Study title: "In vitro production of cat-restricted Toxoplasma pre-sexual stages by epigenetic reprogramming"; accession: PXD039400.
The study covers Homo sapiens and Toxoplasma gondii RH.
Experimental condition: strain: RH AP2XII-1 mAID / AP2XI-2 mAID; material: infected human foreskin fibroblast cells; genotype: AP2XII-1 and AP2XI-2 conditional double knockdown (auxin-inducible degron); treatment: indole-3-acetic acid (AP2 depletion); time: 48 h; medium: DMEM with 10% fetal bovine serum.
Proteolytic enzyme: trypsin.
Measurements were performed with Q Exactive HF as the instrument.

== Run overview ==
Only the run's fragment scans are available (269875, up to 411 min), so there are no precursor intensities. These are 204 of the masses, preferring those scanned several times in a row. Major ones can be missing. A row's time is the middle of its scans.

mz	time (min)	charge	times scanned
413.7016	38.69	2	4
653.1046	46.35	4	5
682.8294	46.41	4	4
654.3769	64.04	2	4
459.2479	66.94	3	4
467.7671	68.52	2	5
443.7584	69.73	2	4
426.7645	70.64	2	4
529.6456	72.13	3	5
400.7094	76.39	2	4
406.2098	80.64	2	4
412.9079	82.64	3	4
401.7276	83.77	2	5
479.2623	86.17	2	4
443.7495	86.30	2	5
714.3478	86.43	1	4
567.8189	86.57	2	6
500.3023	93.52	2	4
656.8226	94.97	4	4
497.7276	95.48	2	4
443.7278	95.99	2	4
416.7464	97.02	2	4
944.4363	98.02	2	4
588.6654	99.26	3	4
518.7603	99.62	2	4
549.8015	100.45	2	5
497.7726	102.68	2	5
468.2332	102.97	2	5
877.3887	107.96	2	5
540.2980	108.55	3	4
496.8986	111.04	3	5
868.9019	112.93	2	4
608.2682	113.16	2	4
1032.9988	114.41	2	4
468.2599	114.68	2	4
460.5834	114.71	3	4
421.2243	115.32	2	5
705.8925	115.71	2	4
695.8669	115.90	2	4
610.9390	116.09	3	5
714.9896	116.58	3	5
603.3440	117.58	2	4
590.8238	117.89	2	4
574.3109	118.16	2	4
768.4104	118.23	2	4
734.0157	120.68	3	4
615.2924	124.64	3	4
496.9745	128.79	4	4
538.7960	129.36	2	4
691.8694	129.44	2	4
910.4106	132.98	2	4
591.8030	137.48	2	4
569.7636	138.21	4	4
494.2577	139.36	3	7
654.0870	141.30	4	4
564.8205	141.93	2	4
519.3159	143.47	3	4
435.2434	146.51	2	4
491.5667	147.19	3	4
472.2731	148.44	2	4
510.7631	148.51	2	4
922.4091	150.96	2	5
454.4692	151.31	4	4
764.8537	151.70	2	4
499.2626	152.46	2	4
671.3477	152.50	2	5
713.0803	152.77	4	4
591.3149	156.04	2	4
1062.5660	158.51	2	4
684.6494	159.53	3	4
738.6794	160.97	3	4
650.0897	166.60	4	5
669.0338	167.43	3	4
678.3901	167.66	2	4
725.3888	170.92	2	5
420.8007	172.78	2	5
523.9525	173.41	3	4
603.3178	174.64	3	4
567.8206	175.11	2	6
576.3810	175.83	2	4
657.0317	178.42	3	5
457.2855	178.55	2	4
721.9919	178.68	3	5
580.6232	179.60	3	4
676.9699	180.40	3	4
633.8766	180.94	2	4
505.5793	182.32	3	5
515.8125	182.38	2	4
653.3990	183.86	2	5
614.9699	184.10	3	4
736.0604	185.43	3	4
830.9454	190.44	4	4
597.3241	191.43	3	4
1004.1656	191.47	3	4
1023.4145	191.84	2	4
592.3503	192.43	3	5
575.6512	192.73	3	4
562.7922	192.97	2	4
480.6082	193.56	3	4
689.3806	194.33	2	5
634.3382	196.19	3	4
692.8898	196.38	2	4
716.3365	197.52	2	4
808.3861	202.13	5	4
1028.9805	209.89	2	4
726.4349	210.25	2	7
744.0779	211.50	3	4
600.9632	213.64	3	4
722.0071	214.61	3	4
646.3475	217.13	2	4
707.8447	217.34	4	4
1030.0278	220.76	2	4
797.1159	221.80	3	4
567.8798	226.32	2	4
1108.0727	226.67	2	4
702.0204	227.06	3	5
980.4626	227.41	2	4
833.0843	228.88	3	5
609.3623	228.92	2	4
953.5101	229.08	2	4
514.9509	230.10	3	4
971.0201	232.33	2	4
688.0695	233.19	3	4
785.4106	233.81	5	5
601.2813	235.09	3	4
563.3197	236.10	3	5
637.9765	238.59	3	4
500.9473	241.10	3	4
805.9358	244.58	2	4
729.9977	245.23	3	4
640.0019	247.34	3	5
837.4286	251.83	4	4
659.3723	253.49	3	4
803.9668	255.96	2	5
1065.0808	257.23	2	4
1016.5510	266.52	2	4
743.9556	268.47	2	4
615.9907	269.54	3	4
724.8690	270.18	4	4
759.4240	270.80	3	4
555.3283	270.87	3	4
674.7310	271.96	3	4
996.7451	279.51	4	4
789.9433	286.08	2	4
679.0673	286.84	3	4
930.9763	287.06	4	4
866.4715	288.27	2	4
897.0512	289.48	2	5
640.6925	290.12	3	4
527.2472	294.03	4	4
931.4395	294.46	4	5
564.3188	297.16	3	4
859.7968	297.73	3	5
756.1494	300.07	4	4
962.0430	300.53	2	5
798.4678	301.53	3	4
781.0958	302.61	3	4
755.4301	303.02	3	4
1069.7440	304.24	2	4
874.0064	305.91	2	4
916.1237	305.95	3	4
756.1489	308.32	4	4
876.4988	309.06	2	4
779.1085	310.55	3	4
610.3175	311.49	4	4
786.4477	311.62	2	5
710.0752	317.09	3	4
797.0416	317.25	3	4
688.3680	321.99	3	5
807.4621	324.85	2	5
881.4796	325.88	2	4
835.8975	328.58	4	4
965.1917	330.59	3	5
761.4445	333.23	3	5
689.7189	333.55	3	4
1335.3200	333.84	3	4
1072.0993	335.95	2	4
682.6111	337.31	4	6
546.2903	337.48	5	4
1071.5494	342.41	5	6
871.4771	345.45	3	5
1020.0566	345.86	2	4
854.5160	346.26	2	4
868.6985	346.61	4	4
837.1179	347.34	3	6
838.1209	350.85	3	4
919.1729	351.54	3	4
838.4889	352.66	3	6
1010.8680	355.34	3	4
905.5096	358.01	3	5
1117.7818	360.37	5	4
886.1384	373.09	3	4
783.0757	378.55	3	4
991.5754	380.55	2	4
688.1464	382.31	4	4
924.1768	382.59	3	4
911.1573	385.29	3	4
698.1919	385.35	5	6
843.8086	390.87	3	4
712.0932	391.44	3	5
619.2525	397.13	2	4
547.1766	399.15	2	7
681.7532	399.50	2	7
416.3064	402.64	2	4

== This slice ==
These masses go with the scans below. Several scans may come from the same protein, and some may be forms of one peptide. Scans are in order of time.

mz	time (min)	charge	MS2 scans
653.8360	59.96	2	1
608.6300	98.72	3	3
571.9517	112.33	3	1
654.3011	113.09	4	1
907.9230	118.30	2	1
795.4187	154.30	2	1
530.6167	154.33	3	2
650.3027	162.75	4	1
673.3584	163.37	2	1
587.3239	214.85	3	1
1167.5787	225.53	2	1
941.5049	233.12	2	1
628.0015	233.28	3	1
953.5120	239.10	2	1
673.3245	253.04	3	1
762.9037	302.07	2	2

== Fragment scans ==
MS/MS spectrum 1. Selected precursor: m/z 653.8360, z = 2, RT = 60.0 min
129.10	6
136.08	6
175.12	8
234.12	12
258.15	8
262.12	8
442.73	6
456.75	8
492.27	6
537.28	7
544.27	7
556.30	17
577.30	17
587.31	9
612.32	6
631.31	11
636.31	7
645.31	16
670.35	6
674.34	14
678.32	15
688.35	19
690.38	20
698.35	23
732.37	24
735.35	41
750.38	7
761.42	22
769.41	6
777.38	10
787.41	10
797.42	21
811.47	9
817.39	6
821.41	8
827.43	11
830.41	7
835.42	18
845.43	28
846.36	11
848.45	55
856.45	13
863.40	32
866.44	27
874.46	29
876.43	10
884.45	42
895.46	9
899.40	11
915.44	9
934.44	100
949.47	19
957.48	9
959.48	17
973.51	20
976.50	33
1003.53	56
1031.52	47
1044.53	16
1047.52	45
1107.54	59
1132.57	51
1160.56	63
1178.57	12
Best match: PSIRDEVSFEK (99%)
Identified fragments: 129.10 = y1-H2O; 258.15 = y2-H2O; 698.35 = b6; 797.42 = b7; 856.45 = a8; 866.44 = b8-H2O; 884.45 = b8; 1003.53 = a9; 1031.52 = b9; 1132.57 = a10; 1160.56 = b10

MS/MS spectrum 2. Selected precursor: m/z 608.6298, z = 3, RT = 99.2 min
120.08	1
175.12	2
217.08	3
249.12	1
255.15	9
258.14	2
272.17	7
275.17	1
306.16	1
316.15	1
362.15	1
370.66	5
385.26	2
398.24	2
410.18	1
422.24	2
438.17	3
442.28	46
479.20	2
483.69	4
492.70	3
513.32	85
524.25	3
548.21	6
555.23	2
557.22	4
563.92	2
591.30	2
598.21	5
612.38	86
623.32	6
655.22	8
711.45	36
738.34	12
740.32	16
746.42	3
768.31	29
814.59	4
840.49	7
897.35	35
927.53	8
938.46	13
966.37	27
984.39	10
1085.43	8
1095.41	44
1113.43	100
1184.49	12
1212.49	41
Best match: GQDHC(cam)GIESEVVAGIPR (99%)
Identified fragments: 175.12 = y1; 217.08 = ES internal; 255.15 = y2-NH3; 272.17 = y2; 316.15 = SEV internal; 385.26 = y3; 438.17 = b4; 442.28 = y4; 483.69 = b9-H2O(2+); 492.70 = b9(2+); 513.32 = y5; 548.21 = b10-H2O(2+); 557.22 = b10(2+); 598.21 = b5; 612.38 = y6; 655.22 = b6; 711.45 = y7; 768.31 = b7; 840.49 = y8; 897.35 = b8; 927.53 = y9; 966.37 = b9-H2O; 984.39 = b9; 1085.43 = a10; 1095.41 = b10-H2O; 1113.43 = b10; 1212.49 = b11

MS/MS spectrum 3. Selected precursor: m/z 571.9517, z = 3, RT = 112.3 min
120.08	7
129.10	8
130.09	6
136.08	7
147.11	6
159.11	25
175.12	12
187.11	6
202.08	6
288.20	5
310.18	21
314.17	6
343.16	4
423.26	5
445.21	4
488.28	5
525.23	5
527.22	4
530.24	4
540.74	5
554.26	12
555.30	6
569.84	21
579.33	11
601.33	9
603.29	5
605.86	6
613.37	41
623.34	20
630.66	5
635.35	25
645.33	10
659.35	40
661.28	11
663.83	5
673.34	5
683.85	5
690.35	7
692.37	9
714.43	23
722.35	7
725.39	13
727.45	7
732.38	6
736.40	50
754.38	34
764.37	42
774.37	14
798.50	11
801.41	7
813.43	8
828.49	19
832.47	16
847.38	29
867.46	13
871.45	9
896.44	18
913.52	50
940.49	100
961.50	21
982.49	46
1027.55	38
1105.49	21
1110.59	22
Best match: SVSNSEKDIMAEIYK (99%)
Identified fragments: 129.10 = y1-H2O; 130.09 = y1-NH3; 136.08 = imm Y; 147.11 = y1; 159.11 = a2; 187.11 = b2; 310.18 = y2; 314.17 = AEI internal; 423.26 = y3; 445.21 = IMAE internal; 623.34 = y5; 663.83 = y11(2+); 754.38 = y6; 764.37 = y13(2+); 847.38 = b8; 867.46 = y7; 982.49 = y8; 1110.59 = y9

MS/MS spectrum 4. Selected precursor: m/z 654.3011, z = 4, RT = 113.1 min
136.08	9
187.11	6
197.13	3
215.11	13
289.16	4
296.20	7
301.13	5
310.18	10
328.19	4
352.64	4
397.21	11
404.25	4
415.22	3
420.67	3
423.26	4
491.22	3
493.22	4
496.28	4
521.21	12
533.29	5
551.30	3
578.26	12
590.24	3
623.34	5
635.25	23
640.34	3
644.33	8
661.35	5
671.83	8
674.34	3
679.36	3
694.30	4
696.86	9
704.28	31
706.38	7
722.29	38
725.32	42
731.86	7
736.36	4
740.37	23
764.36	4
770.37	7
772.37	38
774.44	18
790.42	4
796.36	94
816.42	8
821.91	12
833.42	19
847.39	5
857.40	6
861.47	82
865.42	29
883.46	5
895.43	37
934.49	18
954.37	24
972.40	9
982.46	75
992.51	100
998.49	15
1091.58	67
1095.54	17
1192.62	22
Relative to scan 3, this peptide measures about 900.34 Da heavier. The peaks in common include scan 3's y2, y3 and y5.
Best match: HYGYNSYSVSNSEKDIM(ox)AEIYK (99%)
Identified fragments: 136.08 = imm Y; 301.13 = b2; 310.18 = y2; 352.64 = b6-H2O(2+); 423.26 = y3; 493.22 = a4; 521.21 = b4; 623.34 = y5; 635.25 = b5; 671.83 = y11(2+); 694.30 = a6; 704.28 = b6-H2O; 706.38 = y6-CH4SO; 722.29 = b6; 740.37 = y13-CH4SO(2+); 770.37 = y6; 772.37 = y13(2+); 821.91 = y14(2+); 833.42 = y15-CH4SO(2+); 865.42 = y15(2+); 883.46 = y7; 934.49 = y8-CH4SO; 954.37 = b8-H2O; 972.40 = b8; 998.49 = y8

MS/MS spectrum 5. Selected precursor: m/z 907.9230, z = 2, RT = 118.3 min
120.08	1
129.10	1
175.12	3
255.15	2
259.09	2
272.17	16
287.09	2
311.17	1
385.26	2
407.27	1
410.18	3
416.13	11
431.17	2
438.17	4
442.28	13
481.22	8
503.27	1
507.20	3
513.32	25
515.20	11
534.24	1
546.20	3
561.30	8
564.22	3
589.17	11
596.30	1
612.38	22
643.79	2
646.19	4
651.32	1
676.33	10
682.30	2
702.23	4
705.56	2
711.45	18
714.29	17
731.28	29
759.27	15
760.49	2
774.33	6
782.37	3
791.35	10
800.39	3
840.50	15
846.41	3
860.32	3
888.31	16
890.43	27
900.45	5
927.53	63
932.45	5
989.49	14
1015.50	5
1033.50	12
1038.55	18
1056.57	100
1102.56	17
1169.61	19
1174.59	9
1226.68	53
Compared with scan 2, this peptide measures about 9.04 Da lighter. Recurring here: scan 2's y2, y3, y4, y5, y6, y7, y8 and y9. Moved by the same mass: that scan's b5 to 589.17, b6 to 646.19, b7 to 759.27.
Best match: GQDHC(triox)GIESEVVAGIPR (90%)
Identified fragments: 175.12 = y1; 255.15 = y2-NH3; 272.17 = y2; 385.26 = y3; 410.18 = a4; 438.17 = b4; 442.28 = y4; 513.32 = y5; 589.17 = b5; 612.38 = y6; 646.19 = b6; 711.45 = y7; 731.28 = a7; 759.27 = b7; 840.50 = y8; 927.53 = y9; 1056.57 = y10; 1226.68 = y12

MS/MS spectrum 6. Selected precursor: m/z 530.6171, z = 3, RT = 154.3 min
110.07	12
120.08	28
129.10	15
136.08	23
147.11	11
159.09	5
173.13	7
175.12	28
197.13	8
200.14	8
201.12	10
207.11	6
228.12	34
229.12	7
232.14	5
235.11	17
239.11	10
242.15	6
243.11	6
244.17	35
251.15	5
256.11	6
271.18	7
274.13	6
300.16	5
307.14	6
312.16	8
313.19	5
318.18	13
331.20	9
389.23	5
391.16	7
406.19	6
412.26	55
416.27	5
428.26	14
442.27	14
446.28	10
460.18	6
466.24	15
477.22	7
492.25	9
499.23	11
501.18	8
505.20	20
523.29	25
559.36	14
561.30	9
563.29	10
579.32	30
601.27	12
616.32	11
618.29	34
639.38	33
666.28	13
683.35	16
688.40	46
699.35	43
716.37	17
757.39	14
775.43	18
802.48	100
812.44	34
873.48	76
Best match: DFQNIVAYVQPAPK (99%)
Identified fragments: 120.08 = imm F; 129.10 = y1-H2O; 136.08 = imm Y; 147.11 = y1; 235.11 = a2; 244.17 = y2; 391.16 = b3; 412.26 = y4; 505.20 = b4; 523.29 = y5-NH3; 601.27 = b5-NH3; 618.29 = b5; 639.38 = y6; 699.35 = b6-H2O; 873.48 = y8

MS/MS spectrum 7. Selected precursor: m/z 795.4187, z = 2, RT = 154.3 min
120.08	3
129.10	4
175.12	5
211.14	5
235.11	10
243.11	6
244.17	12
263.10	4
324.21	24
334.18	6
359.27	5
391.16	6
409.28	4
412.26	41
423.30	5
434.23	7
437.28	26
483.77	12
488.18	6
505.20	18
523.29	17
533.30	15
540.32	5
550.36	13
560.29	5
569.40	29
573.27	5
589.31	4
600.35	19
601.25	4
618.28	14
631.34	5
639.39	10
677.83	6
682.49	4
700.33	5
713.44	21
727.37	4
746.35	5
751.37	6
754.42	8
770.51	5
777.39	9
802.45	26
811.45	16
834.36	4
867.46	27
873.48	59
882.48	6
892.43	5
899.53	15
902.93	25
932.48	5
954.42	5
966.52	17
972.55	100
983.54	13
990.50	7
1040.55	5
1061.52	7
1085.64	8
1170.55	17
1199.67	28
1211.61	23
The same neutral mass as scan 6, at another charge and at about the same time. The peaks in common include that scan's b4, b5, y2, y4, y6 and y8.
Best match: DFQNIVAYVQPAPK (99%)
Identified fragments: 120.08 = imm F; 129.10 = y1-H2O; 235.11 = a2; 243.11 = QN internal; 244.17 = y2; 263.10 = b2; 334.18 = VAY internal; 412.26 = y4; 488.18 = b4-NH3; 505.20 = b4; 523.29 = y5-NH3; 540.32 = y5; 600.35 = y11(2+); 618.28 = b5; 639.39 = y6; 700.33 = b6-NH3; 802.45 = y7; 873.48 = y8; 972.55 = y9; 1085.64 = y10

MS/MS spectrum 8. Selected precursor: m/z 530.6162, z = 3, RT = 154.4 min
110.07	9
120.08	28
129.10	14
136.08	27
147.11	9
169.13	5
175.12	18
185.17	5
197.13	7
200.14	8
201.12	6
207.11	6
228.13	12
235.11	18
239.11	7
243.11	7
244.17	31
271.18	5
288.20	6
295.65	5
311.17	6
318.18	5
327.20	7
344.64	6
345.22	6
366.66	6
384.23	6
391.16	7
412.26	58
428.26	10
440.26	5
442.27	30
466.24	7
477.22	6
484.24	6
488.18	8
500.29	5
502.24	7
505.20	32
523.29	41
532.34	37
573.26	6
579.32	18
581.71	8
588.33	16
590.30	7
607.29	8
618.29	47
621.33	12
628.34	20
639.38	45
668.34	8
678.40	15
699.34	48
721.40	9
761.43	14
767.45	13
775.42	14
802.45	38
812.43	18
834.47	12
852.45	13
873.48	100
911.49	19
Same precursor as scan 6 and at about the same time. Recurring here: scan 6's b3, b4, b5, y1, y2, y4, y6 and y8.
Best match: DFQNIVAYVQPAPK (99%)
Identified fragments: 120.08 = imm F; 129.10 = y1-H2O; 136.08 = imm Y; 147.11 = y1; 200.14 = NI-CO internal; 228.13 = NI internal; 235.11 = a2; 243.11 = QN internal; 244.17 = y2; 327.20 = NIV internal; 391.16 = b3; 412.26 = y4; 488.18 = b4-NH3; 505.20 = b4; 523.29 = y5-NH3; 590.30 = a5; 618.29 = b5; 639.38 = y6; 699.34 = b6-H2O; 802.45 = y7; 873.48 = y8

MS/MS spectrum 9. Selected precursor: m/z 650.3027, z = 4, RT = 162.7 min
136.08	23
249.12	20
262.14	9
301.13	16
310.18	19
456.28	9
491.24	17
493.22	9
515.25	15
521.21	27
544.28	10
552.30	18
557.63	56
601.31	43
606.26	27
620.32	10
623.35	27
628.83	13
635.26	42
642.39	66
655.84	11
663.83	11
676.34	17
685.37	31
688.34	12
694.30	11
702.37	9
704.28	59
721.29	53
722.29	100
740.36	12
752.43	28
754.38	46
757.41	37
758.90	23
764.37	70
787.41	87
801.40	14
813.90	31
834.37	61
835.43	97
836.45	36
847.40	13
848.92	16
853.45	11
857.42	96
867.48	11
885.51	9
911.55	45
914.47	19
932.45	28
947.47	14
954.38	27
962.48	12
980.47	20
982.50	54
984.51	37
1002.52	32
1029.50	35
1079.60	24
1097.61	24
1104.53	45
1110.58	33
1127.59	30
Against scan 4, this peptide measures about 15.99 Da lighter. Recurring here: that scan's b2, b4, b5, b6, y2 and y5. Moved by the same mass, divided by the ion's charge: that scan's y6 to 754.38, y13(2+) to 764.37, y15(2+) to 857.42.
Best match: HYGYNSYSVSNSEKDIMAEIYK (99%)
Identified fragments: 136.08 = imm Y; 301.13 = b2; 310.18 = y2; 493.22 = a4; 521.21 = b4; 552.30 = y4; 620.32 = y10(2+); 623.35 = y5; 635.26 = b5; 694.30 = a6; 704.28 = b6-H2O; 722.29 = b6; 754.38 = y6; 764.37 = y13(2+); 848.92 = y15-NH3(2+); 857.42 = y15(2+); 954.38 = b8-H2O

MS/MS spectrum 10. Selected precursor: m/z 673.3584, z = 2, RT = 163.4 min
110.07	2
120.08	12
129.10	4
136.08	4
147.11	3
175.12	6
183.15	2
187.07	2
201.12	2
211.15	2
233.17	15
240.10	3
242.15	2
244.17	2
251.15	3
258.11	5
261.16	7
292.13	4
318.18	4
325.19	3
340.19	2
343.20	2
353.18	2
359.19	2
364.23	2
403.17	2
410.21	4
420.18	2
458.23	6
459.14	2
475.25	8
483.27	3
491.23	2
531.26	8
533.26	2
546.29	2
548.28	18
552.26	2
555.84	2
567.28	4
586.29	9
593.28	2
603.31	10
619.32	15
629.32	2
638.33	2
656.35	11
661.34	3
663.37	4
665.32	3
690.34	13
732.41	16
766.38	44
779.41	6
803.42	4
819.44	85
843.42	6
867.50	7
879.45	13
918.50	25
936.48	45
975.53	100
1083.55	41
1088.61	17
Best match: EGALGVSLAPFER (99%)
Identified fragments: 120.08 = imm F; 175.12 = y1; 187.07 = b2; 201.12 = SL internal; 240.10 = b3-H2O; 242.15 = GAL internal; 258.11 = b3; 353.18 = b4-H2O; 410.21 = b5-H2O; 531.26 = y4-NH3; 548.28 = y4; 619.32 = y5; 732.41 = y6; 819.44 = y7; 918.50 = y8; 975.53 = y9; 1088.61 = y10

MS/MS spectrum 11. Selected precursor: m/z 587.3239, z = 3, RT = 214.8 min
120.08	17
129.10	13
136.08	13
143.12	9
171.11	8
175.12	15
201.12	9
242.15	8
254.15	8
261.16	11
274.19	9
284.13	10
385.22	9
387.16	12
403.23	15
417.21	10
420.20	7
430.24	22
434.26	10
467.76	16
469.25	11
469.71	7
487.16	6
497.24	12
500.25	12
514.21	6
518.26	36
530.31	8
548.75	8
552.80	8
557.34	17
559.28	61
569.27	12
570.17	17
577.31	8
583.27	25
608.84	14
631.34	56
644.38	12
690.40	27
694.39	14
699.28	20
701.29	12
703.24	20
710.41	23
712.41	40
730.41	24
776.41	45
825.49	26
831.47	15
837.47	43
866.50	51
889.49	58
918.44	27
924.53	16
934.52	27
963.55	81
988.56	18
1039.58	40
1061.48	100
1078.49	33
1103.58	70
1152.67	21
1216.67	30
Best match: DSVAAVLDVLAM(ox)KPGTR via the M+1 peak (90%)
Identified fragments: 175.12 = y1; 284.13 = b3-H2O; 430.24 = y4; 608.84 = y11(2+); 712.41 = y7-CH4SO; 776.41 = y7; 825.49 = y8-CH4SO; 889.49 = y8; 988.56 = y9; 1039.58 = y10-CH4SO; 1103.58 = y10; 1152.67 = y11-CH4SO; 1216.67 = y11

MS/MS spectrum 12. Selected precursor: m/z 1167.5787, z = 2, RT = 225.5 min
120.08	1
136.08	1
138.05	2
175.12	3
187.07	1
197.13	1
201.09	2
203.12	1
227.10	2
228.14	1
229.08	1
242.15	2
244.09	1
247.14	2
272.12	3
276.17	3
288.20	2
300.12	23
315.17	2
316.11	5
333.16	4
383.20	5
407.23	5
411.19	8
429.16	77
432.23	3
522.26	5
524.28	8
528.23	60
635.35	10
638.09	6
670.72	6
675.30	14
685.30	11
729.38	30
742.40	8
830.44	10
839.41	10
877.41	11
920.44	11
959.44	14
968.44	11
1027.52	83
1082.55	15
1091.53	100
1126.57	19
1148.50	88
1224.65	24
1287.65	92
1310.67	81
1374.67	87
Best match: unidentified

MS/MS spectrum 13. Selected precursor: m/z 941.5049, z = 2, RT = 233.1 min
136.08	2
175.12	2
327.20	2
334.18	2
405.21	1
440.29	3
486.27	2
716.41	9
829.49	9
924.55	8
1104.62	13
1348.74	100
Best match: AVYAEPFFQLGQVAVSR (90%)
Identified fragments: 136.08 = imm Y; 175.12 = y1; 334.18 = b3; 405.21 = b4; 716.41 = y7; 829.49 = y8; 1104.62 = y10; 1348.74 = y12

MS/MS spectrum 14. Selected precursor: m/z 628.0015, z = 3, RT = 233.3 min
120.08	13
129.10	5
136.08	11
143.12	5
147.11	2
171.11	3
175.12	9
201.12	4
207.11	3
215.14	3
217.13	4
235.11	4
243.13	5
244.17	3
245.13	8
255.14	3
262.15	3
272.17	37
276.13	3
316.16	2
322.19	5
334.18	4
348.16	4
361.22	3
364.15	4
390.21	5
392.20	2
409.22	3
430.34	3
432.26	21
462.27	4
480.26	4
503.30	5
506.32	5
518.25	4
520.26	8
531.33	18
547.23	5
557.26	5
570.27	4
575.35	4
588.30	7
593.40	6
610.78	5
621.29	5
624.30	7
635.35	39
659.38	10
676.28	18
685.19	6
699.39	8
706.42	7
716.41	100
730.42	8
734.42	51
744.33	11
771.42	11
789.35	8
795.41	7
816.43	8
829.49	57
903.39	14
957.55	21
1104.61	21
The same neutral mass as scan 13, in a different charge state and at about the same time. The peaks in common include that scan's b3, y1, y7, y8 and y10.
Best match: AVYAEPFFQLGQVAVSR (99%)
Identified fragments: 120.08 = imm F; 136.08 = imm Y; 143.12 = a2; 171.11 = b2; 175.12 = y1; 207.11 = YA-CO internal; 235.11 = YA internal; 245.13 = y2-NH3; 262.15 = y2; 276.13 = FQ internal; 334.18 = b3; 361.22 = y3; 364.15 = YAE internal; 392.20 = PFF internal; 432.26 = y4; 520.26 = PFFQ internal; 531.33 = y5; 659.38 = y6; 716.41 = y7; 829.49 = y8; 957.55 = y9; 1104.61 = y10
Looks chimeric with: AHLLAEVIENLEC(cam)DPR (3+, m/z 626.99): 272.17 = y2; 322.19 = b3; 547.23 = y4; 635.35 = b6; 676.28 = y5; 734.42 = b7

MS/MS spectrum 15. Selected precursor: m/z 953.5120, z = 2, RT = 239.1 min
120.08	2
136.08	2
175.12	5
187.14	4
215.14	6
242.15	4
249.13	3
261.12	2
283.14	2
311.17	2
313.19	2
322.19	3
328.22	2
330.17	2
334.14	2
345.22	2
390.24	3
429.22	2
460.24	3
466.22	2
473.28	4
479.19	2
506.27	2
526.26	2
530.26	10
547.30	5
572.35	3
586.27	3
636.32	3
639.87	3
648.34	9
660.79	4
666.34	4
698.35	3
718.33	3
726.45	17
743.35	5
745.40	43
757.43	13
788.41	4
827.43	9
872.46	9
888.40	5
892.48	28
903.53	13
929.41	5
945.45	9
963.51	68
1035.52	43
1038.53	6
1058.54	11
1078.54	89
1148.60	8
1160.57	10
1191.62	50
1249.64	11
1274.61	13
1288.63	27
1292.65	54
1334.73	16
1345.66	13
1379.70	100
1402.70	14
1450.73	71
Best match: TLLQASTIDAFPSMIAAR (99%)
Identified fragments: 120.08 = imm F; 175.12 = y1; 187.14 = a2; 215.14 = b2; 242.15 = LQ internal; 313.19 = LQA internal; 328.22 = b3; 330.17 = TID internal; 334.14 = DAF internal; 429.22 = PSMI internal; 648.34 = y6; 745.40 = y7; 892.48 = y8; 963.51 = y9; 1078.54 = y10; 1191.62 = y11; 1292.65 = y12; 1379.70 = y13; 1450.73 = y14

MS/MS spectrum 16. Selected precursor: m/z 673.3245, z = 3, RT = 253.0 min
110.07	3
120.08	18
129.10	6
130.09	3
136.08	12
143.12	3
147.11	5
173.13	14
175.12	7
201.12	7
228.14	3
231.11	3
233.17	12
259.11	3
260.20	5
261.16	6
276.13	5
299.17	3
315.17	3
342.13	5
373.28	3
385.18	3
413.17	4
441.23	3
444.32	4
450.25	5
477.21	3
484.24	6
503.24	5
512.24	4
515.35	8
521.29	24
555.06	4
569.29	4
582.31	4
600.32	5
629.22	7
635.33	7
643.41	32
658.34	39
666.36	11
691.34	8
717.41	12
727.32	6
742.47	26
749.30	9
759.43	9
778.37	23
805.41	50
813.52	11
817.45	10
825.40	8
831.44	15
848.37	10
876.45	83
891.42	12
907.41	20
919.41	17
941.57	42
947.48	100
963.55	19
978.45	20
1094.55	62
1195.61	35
Best match: IFQFGDDTFAAFHAFQR (99%)
Identified fragments: 110.07 = imm H; 120.08 = imm F; 175.12 = y1; 233.17 = a2; 261.16 = b2; 276.13 = FQ internal; 450.25 = y3; 503.24 = FHAF internal; 521.29 = y4; 658.34 = y5; 805.41 = y6; 876.45 = y7; 947.48 = y8; 1094.55 = y9; 1195.61 = y10

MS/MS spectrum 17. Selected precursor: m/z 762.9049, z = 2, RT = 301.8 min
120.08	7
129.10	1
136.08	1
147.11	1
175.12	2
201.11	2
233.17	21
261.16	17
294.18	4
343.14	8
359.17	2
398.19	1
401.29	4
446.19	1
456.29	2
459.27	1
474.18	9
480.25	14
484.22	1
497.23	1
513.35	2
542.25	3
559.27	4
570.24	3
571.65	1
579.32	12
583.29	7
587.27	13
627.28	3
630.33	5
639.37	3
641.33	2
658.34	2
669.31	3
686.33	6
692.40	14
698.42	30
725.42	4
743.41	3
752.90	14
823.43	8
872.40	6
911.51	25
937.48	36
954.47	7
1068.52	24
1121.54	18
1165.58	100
Best match: FLVPMNMLVGEFK (99%)
Identified fragments: 120.08 = imm F; 129.10 = y1-H2O; 147.11 = y1; 233.17 = a2; 261.16 = b2; 294.18 = y2; 343.14 = PMN internal; 359.17 = NML internal; 474.18 = PMNM internal; 480.25 = y4; 579.32 = y5; 583.29 = y10(2+); 587.27 = PMNML internal; 686.33 = PMNMLV internal; 692.40 = y6; 823.43 = y7; 937.48 = y8; 1068.52 = y9; 1165.58 = y10

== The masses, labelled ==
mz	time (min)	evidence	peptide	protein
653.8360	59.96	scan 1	PSIRDEVSFEK	Autophagy-related protein (B9PWU8)
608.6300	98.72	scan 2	GQDHC(cam)GIESEVVAGIPR	CTSB
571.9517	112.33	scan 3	SVSNSEKDIMAEIYK	CTSB
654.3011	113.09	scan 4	HYGYNSYSVSNSEKDIM(ox)AEIYK	CTSB
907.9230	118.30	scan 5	GQDHC(triox)GIESEVVAGIPR	CTSB
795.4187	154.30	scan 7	DFQNIVAYVQPAPK	Family UPF0139 protein (A0A125YKC4)
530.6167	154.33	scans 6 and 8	DFQNIVAYVQPAPK	Family UPF0139 protein (A0A125YKC4)
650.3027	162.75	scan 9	HYGYNSYSVSNSEKDIMAEIYK	CTSB
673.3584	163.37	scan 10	EGALGVSLAPFER	Uncharacterized protein (V4ZLM3)
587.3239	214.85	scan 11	DSVAAVLDVLAM(ox)KPGTR via the M+1 peak	Uncharacterized protein (V4ZLM3)
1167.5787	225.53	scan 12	unassigned	-
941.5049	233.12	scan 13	AVYAEPFFQLGQVAVSR	Uncharacterized protein (V4ZLM3)
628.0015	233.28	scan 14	AVYAEPFFQLGQVAVSR	Uncharacterized protein (V4ZLM3)
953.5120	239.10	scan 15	TLLQASTIDAFPSMIAAR	Uncharacterized protein (V4ZLM3)
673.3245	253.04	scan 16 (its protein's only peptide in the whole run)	IFQFGDDTFAAFHAFQR	Bestrophin (B9QI90) (rests on one peptide)
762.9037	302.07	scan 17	FLVPMNMLVGEFK	Autophagy-related protein (B9PWU8)

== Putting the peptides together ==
- Scans 1 and 17: 2 peptides of Autophagy-related protein (BN1205_057390, B9PWU8, Toxoplasma gondii). These scans cover residues 2-12 and 48-60 of its 124 residues.
- Scans 2, 3, 4, 5 and 9: 3 peptides of Cathepsin B (CTSB, P07858, Homo sapiens). These scans cover residues 224-245 and 315-331 of its 339 residues.
- Scans 10, 11, 13, 14 and 15: 4 peptides of Uncharacterized protein (BN1205_045640, V4ZLM3, Toxoplasma gondii). These scans cover residues 331-347, 570-582, 812-829 and 906-922 of its 1396 residues.